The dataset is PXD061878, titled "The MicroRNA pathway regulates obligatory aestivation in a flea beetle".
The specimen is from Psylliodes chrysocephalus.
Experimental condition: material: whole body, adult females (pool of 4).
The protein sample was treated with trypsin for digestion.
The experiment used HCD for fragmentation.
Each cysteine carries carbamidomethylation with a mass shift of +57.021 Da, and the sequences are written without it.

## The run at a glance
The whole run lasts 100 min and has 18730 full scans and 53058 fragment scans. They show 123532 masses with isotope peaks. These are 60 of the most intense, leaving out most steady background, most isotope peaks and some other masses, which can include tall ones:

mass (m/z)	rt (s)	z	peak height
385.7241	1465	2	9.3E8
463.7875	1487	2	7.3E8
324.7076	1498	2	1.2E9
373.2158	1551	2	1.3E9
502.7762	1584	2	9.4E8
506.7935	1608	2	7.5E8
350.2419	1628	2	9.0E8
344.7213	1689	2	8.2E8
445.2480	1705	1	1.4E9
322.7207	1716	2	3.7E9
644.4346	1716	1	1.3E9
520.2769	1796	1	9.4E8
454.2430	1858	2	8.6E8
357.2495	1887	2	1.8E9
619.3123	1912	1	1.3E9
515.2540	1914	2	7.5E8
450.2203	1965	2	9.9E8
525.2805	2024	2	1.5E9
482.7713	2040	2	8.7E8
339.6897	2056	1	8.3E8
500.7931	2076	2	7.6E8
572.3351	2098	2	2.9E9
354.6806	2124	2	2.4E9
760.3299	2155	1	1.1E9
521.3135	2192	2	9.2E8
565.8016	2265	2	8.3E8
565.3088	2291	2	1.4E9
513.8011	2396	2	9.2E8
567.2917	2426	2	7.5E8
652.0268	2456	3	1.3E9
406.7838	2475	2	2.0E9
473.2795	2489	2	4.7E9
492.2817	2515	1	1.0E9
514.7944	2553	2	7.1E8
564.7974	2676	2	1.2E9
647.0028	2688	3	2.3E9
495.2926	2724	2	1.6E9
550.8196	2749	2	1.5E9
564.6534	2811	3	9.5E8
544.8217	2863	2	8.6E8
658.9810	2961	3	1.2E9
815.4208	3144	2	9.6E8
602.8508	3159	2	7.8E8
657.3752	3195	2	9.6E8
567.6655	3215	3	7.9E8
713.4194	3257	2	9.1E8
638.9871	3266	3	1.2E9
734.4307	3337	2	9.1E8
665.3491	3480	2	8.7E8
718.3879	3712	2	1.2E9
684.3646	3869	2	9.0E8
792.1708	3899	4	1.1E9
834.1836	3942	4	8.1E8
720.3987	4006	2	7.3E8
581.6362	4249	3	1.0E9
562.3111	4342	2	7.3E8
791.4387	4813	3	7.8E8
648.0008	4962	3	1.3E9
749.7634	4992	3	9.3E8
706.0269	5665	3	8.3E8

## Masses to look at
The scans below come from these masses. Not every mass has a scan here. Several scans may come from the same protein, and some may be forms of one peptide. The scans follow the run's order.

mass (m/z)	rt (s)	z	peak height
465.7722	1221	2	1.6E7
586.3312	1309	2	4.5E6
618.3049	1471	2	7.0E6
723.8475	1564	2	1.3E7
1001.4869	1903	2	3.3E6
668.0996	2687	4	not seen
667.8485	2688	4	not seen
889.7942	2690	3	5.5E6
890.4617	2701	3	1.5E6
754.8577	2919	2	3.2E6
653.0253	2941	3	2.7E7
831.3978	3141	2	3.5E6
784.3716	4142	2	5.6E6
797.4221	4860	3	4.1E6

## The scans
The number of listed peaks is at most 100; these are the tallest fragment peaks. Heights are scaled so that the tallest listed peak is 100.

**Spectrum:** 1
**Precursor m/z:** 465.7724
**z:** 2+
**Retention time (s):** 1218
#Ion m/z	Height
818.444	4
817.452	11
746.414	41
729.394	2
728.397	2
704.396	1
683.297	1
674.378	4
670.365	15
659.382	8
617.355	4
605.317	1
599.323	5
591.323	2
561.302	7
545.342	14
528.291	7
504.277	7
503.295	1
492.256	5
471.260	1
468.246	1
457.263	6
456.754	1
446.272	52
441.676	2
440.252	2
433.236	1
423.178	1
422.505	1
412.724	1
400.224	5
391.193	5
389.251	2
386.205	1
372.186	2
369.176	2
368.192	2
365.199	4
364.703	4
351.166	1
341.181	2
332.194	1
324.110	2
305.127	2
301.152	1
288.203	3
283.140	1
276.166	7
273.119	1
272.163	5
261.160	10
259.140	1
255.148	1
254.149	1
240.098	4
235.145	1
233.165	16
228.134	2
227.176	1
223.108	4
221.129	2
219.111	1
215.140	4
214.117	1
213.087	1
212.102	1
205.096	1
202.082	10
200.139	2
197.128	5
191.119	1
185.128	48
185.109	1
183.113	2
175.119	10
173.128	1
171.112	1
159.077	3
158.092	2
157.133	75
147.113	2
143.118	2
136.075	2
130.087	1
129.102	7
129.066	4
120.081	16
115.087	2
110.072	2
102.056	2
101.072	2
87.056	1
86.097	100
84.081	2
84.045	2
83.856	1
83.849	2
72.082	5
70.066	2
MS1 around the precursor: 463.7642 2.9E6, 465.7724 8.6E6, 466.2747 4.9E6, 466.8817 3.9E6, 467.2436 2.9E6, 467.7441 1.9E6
Ion assignments: 175.12 is y1 +R | 276.17 is y2 +T | 389.25 is y3 +L | 446.27 is y4 +G | 545.34 is y5 +V | 659.38 is y6 +N | 746.41 is y7 +S | 817.45 is y8 +A | 185.13 is b2 +LA | 272.16 is b3 +S | 386.21 is b4 +N | 158.09 is y1-17 | 259.14 is y2-17 | 728.40 is y7-18 | 729.39 is y7-17 | 364.70 is y7-18^2 | 365.20 is y7-17^2 | 400.22 is y8-18^2 | 254.15 is b3-18 | 368.19 is b4-18 | 369.18 is b4-17 | 468.25 is b5-17 | 157.13 is a2 | 457.26 is precursor-17^2 | 143.12 is int. GL-28 | 159.08 is int. AS | 171.11 is int. GL | 197.13 is int. LT-18 | 202.08 is int. SN | 214.12 is int. NV | 215.14 is int. LT | 273.12 is int. ASN | 283.14 is int. SNV-18 | 301.15 is int. SNV | 372.19 is int. ASNV | 72.08 is immonium V | 86.10 is immonium L/I | 87.06 is immonium N
Putative IDs:
1. LASNVGLTR [almost certain]
Source protein: Peptidase S1 domain-containing protein (PSYICH_LOCUS14837, A0A9P0D4B7)

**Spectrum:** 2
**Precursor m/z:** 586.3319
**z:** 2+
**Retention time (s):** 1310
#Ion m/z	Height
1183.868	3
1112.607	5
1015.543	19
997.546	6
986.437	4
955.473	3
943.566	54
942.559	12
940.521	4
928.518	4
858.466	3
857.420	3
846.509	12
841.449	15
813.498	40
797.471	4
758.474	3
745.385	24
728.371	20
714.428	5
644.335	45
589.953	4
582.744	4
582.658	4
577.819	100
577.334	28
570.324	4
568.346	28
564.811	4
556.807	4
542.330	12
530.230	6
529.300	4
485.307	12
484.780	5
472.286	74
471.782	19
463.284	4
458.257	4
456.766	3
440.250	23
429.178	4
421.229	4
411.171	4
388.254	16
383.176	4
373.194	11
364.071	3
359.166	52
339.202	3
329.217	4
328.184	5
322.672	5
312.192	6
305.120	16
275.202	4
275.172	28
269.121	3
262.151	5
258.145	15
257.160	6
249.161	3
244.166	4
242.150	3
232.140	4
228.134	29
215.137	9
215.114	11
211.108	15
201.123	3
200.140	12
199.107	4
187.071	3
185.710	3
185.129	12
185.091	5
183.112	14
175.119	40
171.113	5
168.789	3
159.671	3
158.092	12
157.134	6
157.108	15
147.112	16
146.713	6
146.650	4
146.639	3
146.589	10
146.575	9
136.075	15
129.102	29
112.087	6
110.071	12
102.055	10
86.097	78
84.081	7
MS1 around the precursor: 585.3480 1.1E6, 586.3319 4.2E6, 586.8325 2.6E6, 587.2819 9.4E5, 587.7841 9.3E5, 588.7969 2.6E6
Ion assignments: 175.12 is y1 +R | 232.14 is y2 +G | 714.43 is y7 | 813.50 is y8 +V | 928.52 is y9 +D | 1015.54 is y10 +S | 359.17 is b3 +RSD | 728.37 is b7 | 841.45 is b8 +L | 421.23 is b8^2 | 940.52 is b9 +V | 997.55 is b10 +G | 157.11 is y1-18 | 158.09 is y1-17 | 215.11 is y2-17 | 577.33 is precursor-18^2 | 577.82 is precursor-17^2 | 86.10 is immonium L/I | 112.09 is immonium R-17
Putative IDs:
1. RSDVGVNLVGR [almost certain]
Source protein: Peptidase S1 domain-containing protein (PSYICH_LOCUS14837, A0A9P0D4B7)

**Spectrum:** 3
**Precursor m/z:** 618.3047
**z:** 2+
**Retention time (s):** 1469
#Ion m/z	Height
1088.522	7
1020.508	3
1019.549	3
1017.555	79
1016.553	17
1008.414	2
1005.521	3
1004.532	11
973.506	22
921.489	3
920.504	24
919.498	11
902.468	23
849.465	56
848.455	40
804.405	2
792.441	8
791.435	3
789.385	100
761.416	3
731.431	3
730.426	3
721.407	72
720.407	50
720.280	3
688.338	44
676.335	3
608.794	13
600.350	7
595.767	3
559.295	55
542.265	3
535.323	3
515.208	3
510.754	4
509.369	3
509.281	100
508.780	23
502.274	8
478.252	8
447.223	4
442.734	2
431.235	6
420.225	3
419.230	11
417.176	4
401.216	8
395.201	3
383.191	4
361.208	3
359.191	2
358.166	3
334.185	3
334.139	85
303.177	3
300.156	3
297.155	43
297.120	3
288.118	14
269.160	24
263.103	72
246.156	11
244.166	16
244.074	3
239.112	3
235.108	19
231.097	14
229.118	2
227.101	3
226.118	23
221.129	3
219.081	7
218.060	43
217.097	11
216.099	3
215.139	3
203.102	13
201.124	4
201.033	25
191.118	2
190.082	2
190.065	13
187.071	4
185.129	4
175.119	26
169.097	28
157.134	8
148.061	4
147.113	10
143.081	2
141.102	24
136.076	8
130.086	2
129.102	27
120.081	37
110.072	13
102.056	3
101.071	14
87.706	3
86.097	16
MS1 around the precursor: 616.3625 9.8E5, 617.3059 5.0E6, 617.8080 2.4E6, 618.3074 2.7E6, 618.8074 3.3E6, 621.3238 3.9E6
Ion assignments: 175.12 is y1 +R | 720.41 is y6 | 791.44 is y7 +A | 848.46 is y8 +G | 919.50 is y9 +A | 1016.55 is y10 +P | 508.78 is y10^2 | 218.06 is b2 +GC | 420.23 is y3-17 | 902.47 is y9-17 | 190.07 is a2 | 608.79 is precursor-17^2 | 136.08 is immonium Y | 509.28 is y10^2 isotope | 721.41 is y6 isotope | 792.44 is y7 isotope | 849.47 is y8 isotope | 920.50 is y9 isotope | 1017.56 is y10 isotope
Putative IDs:
1. GCPAGAPSVYVR selected as M+2 [highly likely]
Source protein: Peptidase S1 domain-containing protein (PSYICH_LOCUS14837, A0A9P0D4B7)

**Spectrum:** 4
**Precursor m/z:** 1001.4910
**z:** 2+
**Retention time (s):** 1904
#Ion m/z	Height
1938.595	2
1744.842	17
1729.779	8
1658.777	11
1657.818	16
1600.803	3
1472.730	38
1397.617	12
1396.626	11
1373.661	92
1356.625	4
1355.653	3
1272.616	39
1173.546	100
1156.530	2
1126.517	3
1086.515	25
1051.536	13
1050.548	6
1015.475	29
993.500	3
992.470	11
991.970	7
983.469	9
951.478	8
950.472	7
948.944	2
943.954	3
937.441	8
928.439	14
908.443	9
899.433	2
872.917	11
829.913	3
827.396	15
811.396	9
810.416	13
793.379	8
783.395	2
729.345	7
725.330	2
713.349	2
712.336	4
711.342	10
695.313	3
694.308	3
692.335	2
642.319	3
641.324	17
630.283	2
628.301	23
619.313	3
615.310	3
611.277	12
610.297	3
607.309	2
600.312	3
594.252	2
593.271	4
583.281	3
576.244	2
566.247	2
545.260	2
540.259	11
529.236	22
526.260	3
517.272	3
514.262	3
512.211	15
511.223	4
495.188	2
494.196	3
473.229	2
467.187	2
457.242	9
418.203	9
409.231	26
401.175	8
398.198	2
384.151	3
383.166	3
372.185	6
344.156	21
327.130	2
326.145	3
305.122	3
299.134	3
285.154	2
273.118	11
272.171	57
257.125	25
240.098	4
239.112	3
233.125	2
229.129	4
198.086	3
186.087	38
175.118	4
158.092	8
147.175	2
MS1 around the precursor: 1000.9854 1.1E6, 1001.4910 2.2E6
Ion assignments: 175.12 is y1 +R | 272.17 is y2 +P | 409.23 is y3 +H | 641.32 is y5 +TM | 827.40 is y6 +W | 928.44 is y7 +T | 1015.48 is y8 +S | 1086.52 is y9 +A | 1173.55 is y10 +S | 1272.62 is y11 +V | 1373.66 is y12 +T | 1472.73 is y13 +V | 1600.80 is y14 +Q | 1657.82 is y15 +G | 1744.84 is y16 +S | 872.92 is y16^2 | 908.44 is y17^2 +A | 943.95 is y18^2 +A | 186.09 is b2 +NA | 257.13 is b3 +A | 344.16 is b4 +S | 401.18 is b5 +G | 529.24 is b6 +Q | 628.30 is b7 +V | 729.35 is b8 +T | 1729.78 is b17 | 1156.53 is y10-17 | 1355.65 is y12-18 | 1356.63 is y12-17 | 899.43 is y17-18^2 | 239.11 is b3-18 | 240.10 is b3-17 | 326.15 is b4-18 | 327.13 is b4-17 | 383.17 is b5-18 | 384.15 is b5-17 | 511.22 is b6-18 | 512.21 is b6-17 | 610.30 is b7-18 | 611.28 is b7-17 | 711.34 is b8-18 | 810.42 is b9-18 | 811.40 is b9-17 | 158.09 is a2 | 229.13 is a3 | 600.31 is a7 | 991.97 is precursor-18^2 | 992.47 is precursor-17^2 | 273.12 is int. SGQ | 285.15 is int. GQV | 372.19 is int. SGQV
Putative IDs:
1. NAASGQVTVSASTWTMHPR selected as M+1 [almost certain]
Source protein: Peptidase S1 domain-containing protein (PSYICH_LOCUS14837, A0A9P0D4B7)

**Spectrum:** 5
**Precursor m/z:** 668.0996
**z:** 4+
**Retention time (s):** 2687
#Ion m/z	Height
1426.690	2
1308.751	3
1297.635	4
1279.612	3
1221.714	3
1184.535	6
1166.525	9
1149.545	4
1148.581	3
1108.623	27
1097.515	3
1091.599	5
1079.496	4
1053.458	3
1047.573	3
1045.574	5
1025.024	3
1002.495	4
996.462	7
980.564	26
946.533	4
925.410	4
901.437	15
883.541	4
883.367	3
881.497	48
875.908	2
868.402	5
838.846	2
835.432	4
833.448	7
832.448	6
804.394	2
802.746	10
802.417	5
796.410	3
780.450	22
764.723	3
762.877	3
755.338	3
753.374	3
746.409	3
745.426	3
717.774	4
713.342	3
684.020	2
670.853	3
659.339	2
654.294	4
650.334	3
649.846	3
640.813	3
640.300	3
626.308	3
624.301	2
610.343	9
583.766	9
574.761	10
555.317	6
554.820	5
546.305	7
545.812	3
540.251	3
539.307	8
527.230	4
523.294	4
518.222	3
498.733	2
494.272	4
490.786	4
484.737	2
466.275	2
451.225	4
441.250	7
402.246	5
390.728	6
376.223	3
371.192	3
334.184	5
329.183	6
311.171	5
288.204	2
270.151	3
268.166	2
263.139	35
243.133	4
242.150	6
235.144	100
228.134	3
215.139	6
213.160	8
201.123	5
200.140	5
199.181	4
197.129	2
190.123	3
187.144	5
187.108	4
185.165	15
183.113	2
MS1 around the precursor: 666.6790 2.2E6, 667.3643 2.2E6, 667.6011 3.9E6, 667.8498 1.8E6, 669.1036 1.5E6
Ion assignments: 288.20 is y2 +LR | 402.25 is y3 +N | 539.31 is y4 +H | 610.34 is y5 +A | 334.18 is y6^2 +G | 780.45 is y7 +L | 390.73 is y7^2 | 881.50 is y8 +T | 441.25 is y8^2 | 980.56 is y9 +V | 490.79 is y9^2 | 1108.62 is y10 +Q | 554.82 is y10^2 | 1221.71 is y11 +I | 1308.75 is y12 +S | 1025.02 is y19^2 | 764.72 is y22^3 +TAA | 802.42 is y23^3 +L | 835.43 is y24^3 +V | 263.14 is b2 +YV | 376.22 is b3 +L | 650.33 is y6-17 | 1091.60 is y10-17 | 545.81 is y10-18^2 | 546.31 is y10-17^2 | 235.14 is a2 | 183.11 is int. SI-18 | 185.17 is int. VL-28 | 187.14 is int. LT-28 | 197.13 is int. LT-18 | 200.14 is int. QV-28 | 201.12 is int. SI | 213.16 is int. VL | 215.14 is int. LT | 228.13 is int. QV | 242.15 is int. IQ | 311.17 is int. SIQ-18 | 329.18 is int. SIQ | 802.75 is y23^3 isotope
Putative IDs:
1. YVLTAAHCVDGATSIQVTLGAHNLR selected as M+2 [almost certain]
Source protein: Peptidase S1 domain-containing protein (PSYICH_LOCUS14837, A0A9P0D4B7)

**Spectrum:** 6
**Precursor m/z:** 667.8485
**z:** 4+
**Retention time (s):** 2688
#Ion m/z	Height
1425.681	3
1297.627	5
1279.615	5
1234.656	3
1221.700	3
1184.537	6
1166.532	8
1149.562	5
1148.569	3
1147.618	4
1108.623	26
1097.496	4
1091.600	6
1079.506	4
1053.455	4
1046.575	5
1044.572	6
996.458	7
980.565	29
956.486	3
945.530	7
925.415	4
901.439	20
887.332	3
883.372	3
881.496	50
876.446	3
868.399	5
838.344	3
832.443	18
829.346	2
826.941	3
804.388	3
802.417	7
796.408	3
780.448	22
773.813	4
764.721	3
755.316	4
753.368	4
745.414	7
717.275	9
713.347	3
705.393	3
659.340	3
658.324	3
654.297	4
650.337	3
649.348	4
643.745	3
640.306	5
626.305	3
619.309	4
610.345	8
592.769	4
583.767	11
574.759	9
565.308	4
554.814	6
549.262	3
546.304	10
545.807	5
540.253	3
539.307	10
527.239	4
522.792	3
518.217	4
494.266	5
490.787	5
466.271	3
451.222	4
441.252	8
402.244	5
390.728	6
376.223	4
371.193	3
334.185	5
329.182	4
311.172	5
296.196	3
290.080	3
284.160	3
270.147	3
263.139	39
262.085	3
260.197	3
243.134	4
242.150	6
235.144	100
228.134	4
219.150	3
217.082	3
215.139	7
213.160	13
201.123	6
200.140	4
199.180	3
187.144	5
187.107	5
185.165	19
Ion assignments: 402.24 is y3 +NLR | 539.31 is y4 +H | 610.35 is y5 +A | 334.19 is y6^2 +G | 780.45 is y7 +L | 390.73 is y7^2 | 881.50 is y8 +T | 441.25 is y8^2 | 980.57 is y9 +V | 490.79 is y9^2 | 1108.62 is y10 +Q | 554.81 is y10^2 | 1221.70 is y11 +I | 705.39 is y13^2 +TS | 826.94 is y16^2 +DGA | 956.49 is y18^2 +CV | 764.72 is y22^3 | 802.42 is y23^3 +L | 263.14 is b2 +YV | 376.22 is b3 +L | 650.34 is y6-17 | 1091.60 is y10-17 | 545.81 is y10-18^2 | 546.30 is y10-17^2 | 235.14 is a2 | 185.17 is int. VL-28 | 187.14 is int. LT-28 | 200.14 is int. QV-28 | 201.12 is int. SI | 213.16 is int. VL | 215.14 is int. LT | 228.13 is int. QV | 242.15 is int. IQ | 311.17 is int. SIQ-18 | 329.18 is int. SIQ
Putative IDs:
1. YVLTAAHCVDGATSIQVTLGAHNLR selected as M+1 [almost certain]
Source protein: Peptidase S1 domain-containing protein (PSYICH_LOCUS14837, A0A9P0D4B7)

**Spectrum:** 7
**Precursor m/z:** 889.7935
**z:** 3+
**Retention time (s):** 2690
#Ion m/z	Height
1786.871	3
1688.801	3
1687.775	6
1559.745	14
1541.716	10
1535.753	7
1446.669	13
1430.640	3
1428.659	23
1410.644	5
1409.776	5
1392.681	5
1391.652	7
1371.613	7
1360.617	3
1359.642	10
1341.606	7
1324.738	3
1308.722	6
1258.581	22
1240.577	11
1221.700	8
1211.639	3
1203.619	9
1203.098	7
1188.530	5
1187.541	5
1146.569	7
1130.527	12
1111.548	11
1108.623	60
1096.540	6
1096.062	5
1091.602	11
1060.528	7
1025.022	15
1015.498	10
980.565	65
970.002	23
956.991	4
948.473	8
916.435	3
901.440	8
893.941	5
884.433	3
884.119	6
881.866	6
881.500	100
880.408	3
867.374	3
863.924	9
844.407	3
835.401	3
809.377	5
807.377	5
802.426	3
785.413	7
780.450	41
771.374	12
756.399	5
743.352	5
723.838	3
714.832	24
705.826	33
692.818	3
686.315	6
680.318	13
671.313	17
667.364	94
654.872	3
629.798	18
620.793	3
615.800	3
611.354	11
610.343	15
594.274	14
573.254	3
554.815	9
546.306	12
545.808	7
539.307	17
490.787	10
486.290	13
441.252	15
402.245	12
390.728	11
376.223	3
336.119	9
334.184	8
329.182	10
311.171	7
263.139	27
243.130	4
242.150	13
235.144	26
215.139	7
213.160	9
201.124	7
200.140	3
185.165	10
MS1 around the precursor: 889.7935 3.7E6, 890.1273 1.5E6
Ion assignments: 402.25 is y3 +NLR | 539.31 is y4 +H | 610.34 is y5 +A | 667.36 is y6 +G | 334.18 is y6^2 | 780.45 is y7 +L | 390.73 is y7^2 | 881.50 is y8 +T | 441.25 is y8^2 | 980.57 is y9 +V | 490.79 is y9^2 | 1108.62 is y10 +Q | 554.82 is y10^2 | 1221.70 is y11 +I | 611.35 is y11^2 | 1308.72 is y12 +S | 654.87 is y12^2 | 1409.78 is y13 +T | 1025.02 is y19^2 | 1060.53 is y20^2 +A | 1096.06 is y21^2 +A | 1146.57 is y22^2 +T | 1203.10 is y23^2 +L | 263.14 is b2 +YV | 376.22 is b3 +L | 756.40 is b7 | 916.44 is b8 +C | 1015.50 is b9 +V | 1130.53 is b10 +D | 1187.54 is b11 +G | 594.27 is b11^2 | 1258.58 is b12 +A | 629.80 is b12^2 | 1359.64 is b13 +T | 680.32 is b13^2 | 1446.67 is b14 +S | 723.84 is b14^2 | 1559.75 is b15 +I | 844.41 is b16^2 +Q | 1786.87 is b17 +V | 893.94 is b17^2 | 1091.60 is y10-17 | 545.81 is y10-18^2 | 546.31 is y10-17^2 | 1240.58 is b12-18 | 620.79 is b12-18^2 | 1341.61 is b13-18 | 671.31 is b13-18^2 | 1428.66 is b14-18 | 714.83 is b14-18^2 | 1541.72 is b15-18 | 771.37 is b15-18^2 | 835.40 is b16-18^2 | 235.14 is a2 | 884.12 is precursor-17^3 | 185.17 is int. VL-28 | 201.12 is int. SI | 213.16 is int. VL | 215.14 is int. LT | 242.15 is int. IQ | 311.17 is int. SIQ-18 | 329.18 is int. SIQ
Putative IDs:
1. YVLTAAHCVDGATSIQVTLGAHNLR [almost certain]
Source protein: Peptidase S1 domain-containing protein (PSYICH_LOCUS14837, A0A9P0D4B7)

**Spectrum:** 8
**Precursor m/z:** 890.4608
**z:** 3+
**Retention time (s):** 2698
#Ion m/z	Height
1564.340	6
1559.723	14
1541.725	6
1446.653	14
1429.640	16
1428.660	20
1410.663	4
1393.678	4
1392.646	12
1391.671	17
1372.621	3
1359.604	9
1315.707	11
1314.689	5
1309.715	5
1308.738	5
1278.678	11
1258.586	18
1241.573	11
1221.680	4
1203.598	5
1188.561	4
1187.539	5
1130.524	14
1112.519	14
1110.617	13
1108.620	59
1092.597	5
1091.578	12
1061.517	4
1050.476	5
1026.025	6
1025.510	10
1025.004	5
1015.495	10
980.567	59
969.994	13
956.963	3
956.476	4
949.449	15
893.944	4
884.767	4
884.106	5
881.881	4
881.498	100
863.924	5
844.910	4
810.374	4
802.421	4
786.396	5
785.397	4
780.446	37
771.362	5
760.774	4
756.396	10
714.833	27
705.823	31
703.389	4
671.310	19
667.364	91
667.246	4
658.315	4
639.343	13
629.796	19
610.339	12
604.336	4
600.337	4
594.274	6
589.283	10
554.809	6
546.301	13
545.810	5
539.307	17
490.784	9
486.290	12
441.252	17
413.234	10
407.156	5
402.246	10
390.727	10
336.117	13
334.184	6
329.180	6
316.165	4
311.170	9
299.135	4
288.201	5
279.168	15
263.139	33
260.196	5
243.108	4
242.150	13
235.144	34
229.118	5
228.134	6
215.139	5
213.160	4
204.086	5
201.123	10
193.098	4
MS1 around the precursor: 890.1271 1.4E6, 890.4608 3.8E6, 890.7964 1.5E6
Ion assignments: 288.20 is y2 +LR | 402.25 is y3 +N | 539.31 is y4 +H | 610.34 is y5 +A | 667.36 is y6 +G | 334.18 is y6^2 | 780.45 is y7 +L | 390.73 is y7^2 | 881.50 is y8 +T | 441.25 is y8^2 | 980.57 is y9 +V | 490.78 is y9^2 | 1108.62 is y10 +Q | 554.81 is y10^2 | 1308.74 is y12 +SI | 956.48 is y18^2 | 1025.00 is y19^2 +H | 263.14 is b2 +YV | 756.40 is b7 | 1015.50 is b9 +CV | 1130.52 is b10 +D | 1187.54 is b11 +G | 594.27 is b11^2 | 1258.59 is b12 +A | 629.80 is b12^2 | 1446.65 is b14 +TS | 1559.72 is b15 +I | 893.94 is b17^2 +QV | 1091.58 is y10-17 | 545.81 is y10-18^2 | 546.30 is y10-17^2 | 1112.52 is b10-18 | 671.31 is b13-18^2 | 1428.66 is b14-18 | 714.83 is b14-18^2 | 1541.73 is b15-18 | 771.36 is b15-18^2 | 235.14 is a2 | 884.11 is precursor-17^3 | 201.12 is int. SI | 213.16 is int. VL | 215.14 is int. LT | 228.13 is int. QV | 242.15 is int. IQ | 311.17 is int. SIQ-18 | 329.18 is int. SIQ | 1025.51 is y19^2 isotope
Putative IDs:
1. YVLTAAHCVDGATSIQVTLGAHNLR selected as M+2 [almost certain]
Source protein: Peptidase S1 domain-containing protein (PSYICH_LOCUS14837, A0A9P0D4B7)

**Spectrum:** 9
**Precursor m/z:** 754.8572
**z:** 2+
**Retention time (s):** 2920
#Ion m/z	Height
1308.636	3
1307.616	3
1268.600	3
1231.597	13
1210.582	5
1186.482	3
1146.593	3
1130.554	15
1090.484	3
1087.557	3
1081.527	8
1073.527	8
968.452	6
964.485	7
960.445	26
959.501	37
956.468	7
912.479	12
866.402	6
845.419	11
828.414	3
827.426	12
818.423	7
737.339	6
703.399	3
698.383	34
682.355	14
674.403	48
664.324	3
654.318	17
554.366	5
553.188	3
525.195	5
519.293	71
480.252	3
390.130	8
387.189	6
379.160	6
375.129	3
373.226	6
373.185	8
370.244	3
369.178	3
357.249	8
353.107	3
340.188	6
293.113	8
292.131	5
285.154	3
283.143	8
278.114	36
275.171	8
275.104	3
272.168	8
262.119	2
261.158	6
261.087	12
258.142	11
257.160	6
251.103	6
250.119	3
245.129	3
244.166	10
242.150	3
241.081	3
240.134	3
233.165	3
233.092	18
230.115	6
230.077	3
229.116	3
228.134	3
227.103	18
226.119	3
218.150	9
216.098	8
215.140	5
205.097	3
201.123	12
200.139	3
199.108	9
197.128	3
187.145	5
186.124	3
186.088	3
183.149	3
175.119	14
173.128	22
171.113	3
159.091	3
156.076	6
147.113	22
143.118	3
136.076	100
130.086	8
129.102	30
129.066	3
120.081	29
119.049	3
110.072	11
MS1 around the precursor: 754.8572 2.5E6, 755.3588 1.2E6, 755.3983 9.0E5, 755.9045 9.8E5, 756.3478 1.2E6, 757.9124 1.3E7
Ion assignments: 147.11 is y1 +K | 275.17 is y2 +Q | 519.29 is y4 +PF | 682.36 is y5 +Y | 845.42 is y6 +Y | 960.45 is y7 +D | 1073.53 is y8 +L | 1130.55 is y9 +G | 1231.60 is y10 +T | 278.11 is b2 +YN | 379.16 is b3 +T | 129.10 is y1-18 | 130.09 is y1-17 | 257.16 is y2-18 | 258.14 is y2-17 | 664.32 is y11-18^2 | 261.09 is b2-17 | 250.12 is a2 | 373.19 is int. PFQ | 387.19 is int. TGLD | 120.08 is immonium F | 136.08 is immonium Y
Putative IDs:
1. YNTGLDYYPFQK [almost certain]
Source protein: Small ribosomal subunit protein bS6m (PSYICH_LOCUS1042, A0A9P0CJS3)

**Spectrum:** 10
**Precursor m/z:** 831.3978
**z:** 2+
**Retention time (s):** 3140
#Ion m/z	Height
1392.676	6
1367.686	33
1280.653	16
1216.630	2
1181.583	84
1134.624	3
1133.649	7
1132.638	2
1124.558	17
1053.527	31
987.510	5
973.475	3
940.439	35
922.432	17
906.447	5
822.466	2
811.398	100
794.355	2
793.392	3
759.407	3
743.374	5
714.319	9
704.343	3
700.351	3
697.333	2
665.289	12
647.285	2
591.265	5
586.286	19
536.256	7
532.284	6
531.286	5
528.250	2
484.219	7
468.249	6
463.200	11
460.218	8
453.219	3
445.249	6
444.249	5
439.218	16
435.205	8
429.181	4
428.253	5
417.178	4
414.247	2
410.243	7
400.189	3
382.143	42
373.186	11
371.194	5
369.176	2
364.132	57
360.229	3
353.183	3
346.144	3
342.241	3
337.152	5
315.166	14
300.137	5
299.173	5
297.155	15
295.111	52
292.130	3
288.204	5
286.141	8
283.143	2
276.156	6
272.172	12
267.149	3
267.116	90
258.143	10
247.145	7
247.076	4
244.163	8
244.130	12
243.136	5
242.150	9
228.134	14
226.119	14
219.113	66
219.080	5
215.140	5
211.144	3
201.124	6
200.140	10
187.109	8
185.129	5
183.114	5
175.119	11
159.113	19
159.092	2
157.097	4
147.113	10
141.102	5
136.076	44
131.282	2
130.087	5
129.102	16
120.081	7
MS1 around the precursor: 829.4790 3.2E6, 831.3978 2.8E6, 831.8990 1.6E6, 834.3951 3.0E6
Ion assignments: 147.11 is y1 +K | 276.16 is y2 +E | 439.22 is y3 +Y | 586.29 is y4 +F | 811.40 is y6 +PQ | 940.44 is y7 +E | 1053.53 is y8 +I | 1124.56 is y9 +A | 1181.58 is y10 +G | 1280.65 is y11 +V | 1367.69 is y12 +S | 295.11 is b2 +YM | 382.14 is b3 +S | 129.10 is y1-18 | 130.09 is y1-17 | 258.14 is y2-18 | 793.39 is y6-18 | 922.43 is y7-18 | 364.13 is b3-18 | 463.20 is b4-18 | 591.27 is b6-18 | 704.34 is b7-18 | 267.12 is a2 | 157.10 is int. VG | 159.11 is int. SV-28 | 185.13 is int. AI | 187.11 is int. SV | 215.14 is int. IE-28 | 219.08 is int. MS | 226.12 is int. PQ | 228.13 is int. VGA | 242.15 is int. GAI | 243.14 is int. IE | 244.13 is int. SVG | 315.17 is int. SVGA | 371.19 is int. GAIE | 373.19 is int. PQF | 468.25 is int. IEPQ | 665.29 is int. PQFYE | 120.08 is immonium F | 136.08 is immonium Y
Putative IDs:
1. YMSVGAIEPQFYEK [almost certain]
Source protein: Alpha-methylacyl-CoA racemase (PSYICH_LOCUS3032, A0A9P0GA09)

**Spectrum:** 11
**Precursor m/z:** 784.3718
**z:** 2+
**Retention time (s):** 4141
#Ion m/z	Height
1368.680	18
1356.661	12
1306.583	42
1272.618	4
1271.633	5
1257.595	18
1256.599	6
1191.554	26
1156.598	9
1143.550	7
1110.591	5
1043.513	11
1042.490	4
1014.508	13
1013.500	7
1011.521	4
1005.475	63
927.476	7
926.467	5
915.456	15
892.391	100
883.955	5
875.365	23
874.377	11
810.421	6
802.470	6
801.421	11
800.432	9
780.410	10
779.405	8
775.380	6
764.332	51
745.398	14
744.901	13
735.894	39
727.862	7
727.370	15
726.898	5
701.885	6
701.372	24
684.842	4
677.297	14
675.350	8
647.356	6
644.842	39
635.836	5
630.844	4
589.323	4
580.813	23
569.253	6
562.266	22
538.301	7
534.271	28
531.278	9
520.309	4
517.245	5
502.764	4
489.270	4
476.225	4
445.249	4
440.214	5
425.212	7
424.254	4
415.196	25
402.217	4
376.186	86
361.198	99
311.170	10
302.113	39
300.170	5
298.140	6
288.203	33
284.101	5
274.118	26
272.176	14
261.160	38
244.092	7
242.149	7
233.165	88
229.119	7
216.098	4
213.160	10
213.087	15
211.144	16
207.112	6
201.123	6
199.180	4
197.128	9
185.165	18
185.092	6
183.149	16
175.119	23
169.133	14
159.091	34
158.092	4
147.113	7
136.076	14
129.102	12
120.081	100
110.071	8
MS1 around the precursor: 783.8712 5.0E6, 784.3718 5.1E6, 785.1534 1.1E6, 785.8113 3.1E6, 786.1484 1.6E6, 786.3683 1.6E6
Ion assignments: 175.12 is y1 +R | 361.20 is y2 +W | 476.23 is y3 +D | 677.30 is y5 +NS | 764.33 is y6 +S | 892.39 is y7 +Q | 1005.48 is y8 +I | 1191.55 is y9 +W | 1306.58 is y10 +D | 261.16 is b2 +FL | 376.19 is b3 +D | 562.27 is b4 +W | 675.35 is b5 +I | 158.09 is y1-17 | 874.38 is y7-18 | 875.37 is y7-17 | 233.17 is a2 | 534.27 is a4 | 647.36 is a5 | 201.12 is int. LD-28 | 216.10 is int. QS | 229.12 is int. LD | 242.15 is int. IQ | 272.18 is int. WI-28 | 274.12 is int. DW-28 | 300.17 is int. WI | 302.11 is int. DW | 415.20 is int. LDW | 120.08 is immonium F | 159.09 is immonium W
Putative IDs:
1. FLDWIQSNSDWR selected as M+1 [almost certain]
Source protein: Peptidase S1 domain-containing protein (PSYICH_LOCUS14837, A0A9P0D4B7)

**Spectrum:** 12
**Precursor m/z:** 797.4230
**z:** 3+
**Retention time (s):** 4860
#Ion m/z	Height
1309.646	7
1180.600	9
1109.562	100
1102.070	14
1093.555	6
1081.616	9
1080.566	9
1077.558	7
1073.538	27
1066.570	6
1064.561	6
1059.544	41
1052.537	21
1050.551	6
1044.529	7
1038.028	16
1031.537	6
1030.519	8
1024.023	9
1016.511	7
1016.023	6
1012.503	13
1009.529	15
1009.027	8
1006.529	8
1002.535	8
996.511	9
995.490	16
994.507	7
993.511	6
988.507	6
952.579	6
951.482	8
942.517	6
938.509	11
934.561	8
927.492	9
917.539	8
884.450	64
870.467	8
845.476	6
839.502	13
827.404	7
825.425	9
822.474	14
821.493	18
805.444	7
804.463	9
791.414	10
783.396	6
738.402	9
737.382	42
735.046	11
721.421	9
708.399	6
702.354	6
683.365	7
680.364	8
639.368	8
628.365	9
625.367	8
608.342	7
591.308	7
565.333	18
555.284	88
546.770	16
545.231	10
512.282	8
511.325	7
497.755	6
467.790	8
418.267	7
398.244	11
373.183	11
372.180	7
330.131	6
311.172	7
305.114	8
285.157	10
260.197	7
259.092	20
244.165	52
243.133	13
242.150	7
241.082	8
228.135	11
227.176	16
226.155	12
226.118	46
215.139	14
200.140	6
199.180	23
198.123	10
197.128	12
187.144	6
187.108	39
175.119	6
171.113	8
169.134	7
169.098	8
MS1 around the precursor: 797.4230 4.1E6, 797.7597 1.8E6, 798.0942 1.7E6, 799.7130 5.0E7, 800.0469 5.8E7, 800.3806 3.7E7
Ion assignments: 260.20 is y2 +LK | 418.27 is y4 +SA | 565.33 is y5 +F | 680.36 is y6 +D | 737.38 is y7 +G | 884.45 is y8 +F | 1012.50 is y9 +Q | 1109.56 is y10 +P | 555.28 is y10^2 | 1180.60 is y11 +A | 1309.65 is y12 +E | 227.18 is b2 +LL | 398.24 is b4 +NG | 511.33 is b5 +L | 625.37 is b6 +N | 839.50 is b8 +LT | 952.58 is b9 +I | 1081.62 is b10 +E | 994.51 is y9-18 | 995.49 is y9-17 | 497.76 is y9-18^2 | 546.77 is y10-17^2 | 988.51 is y18-17^2 | 1016.51 is y19-18^2 | 1073.54 is y20-18^2 | 608.34 is b6-17 | 721.42 is b7-17 | 821.49 is b8-18 | 822.47 is b8-17 | 934.56 is b9-18 | 199.18 is a2 | 791.41 is precursor-18^3 | 169.10 is int. AP | 171.11 is int. GL | 187.14 is int. LT-28 | 197.13 is int. LT-18 | 198.12 is int. PQ-28 | 200.14 is int. LN-28 | 215.14 is int. LT | 226.12 is int. PQ | 228.14 is int. LN | 241.08 is int. EE-18 | 243.13 is int. IE | 259.09 is int. EE | 285.16 is int. LNG | 330.13 is int. EEA | 372.18 is int. IEE
Putative IDs:
1. LLNGLNLTIEEAPQFGDFSALK [almost certain]
Source protein: Alpha-methylacyl-CoA racemase (PSYICH_LOCUS3032, A0A9P0GA09)

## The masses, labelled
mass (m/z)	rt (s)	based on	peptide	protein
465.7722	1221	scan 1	LASNVGLTR	Peptidase S1 domain-containing protein (A0A9P0D4B7)
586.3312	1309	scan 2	RSDVGVNLVGR	Peptidase S1 domain-containing protein (A0A9P0D4B7)
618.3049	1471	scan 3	GCPAGAPSVYVR selected as M+2	Peptidase S1 domain-containing protein (A0A9P0D4B7)
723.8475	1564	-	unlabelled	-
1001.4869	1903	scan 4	NAASGQVTVSASTWTMHPR selected as M+1	Peptidase S1 domain-containing protein (A0A9P0D4B7)
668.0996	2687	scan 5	YVLTAAHCVDGATSIQVTLGAHNLR selected as M+2	Peptidase S1 domain-containing protein (A0A9P0D4B7)
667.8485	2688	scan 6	YVLTAAHCVDGATSIQVTLGAHNLR selected as M+1	Peptidase S1 domain-containing protein (A0A9P0D4B7)
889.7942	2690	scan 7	YVLTAAHCVDGATSIQVTLGAHNLR	Peptidase S1 domain-containing protein (A0A9P0D4B7)
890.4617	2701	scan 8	YVLTAAHCVDGATSIQVTLGAHNLR selected as M+2	Peptidase S1 domain-containing protein (A0A9P0D4B7)
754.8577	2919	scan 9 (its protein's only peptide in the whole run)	YNTGLDYYPFQK	Small ribosomal subunit protein bS6m (A0A9P0CJS3) (rests on one peptide)
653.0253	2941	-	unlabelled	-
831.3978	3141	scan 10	YMSVGAIEPQFYEK	Alpha-methylacyl-CoA racemase (A0A9P0GA09)
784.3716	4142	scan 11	FLDWIQSNSDWR selected as M+1	Peptidase S1 domain-containing protein (A0A9P0D4B7)
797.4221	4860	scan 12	LLNGLNLTIEEAPQFGDFSALK	Alpha-methylacyl-CoA racemase (A0A9P0GA09)

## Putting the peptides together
- Scans 1, 2, 3, 4, 5, 6, 7, 8 and 11: 6 peptides of Peptidase S1 domain-containing protein (PSYICH_LOCUS14837, A0A9P0D4B7). These scans cover residues 95-138, 153-161, 171-181, 261-272 and 276-287 of its 289 residues.
- Scans 10 and 12: 2 peptides of Alpha-methylacyl-CoA racemase (PSYICH_LOCUS3032, A0A9P0GA09). These scans cover residues 231-266 of its 379 residues.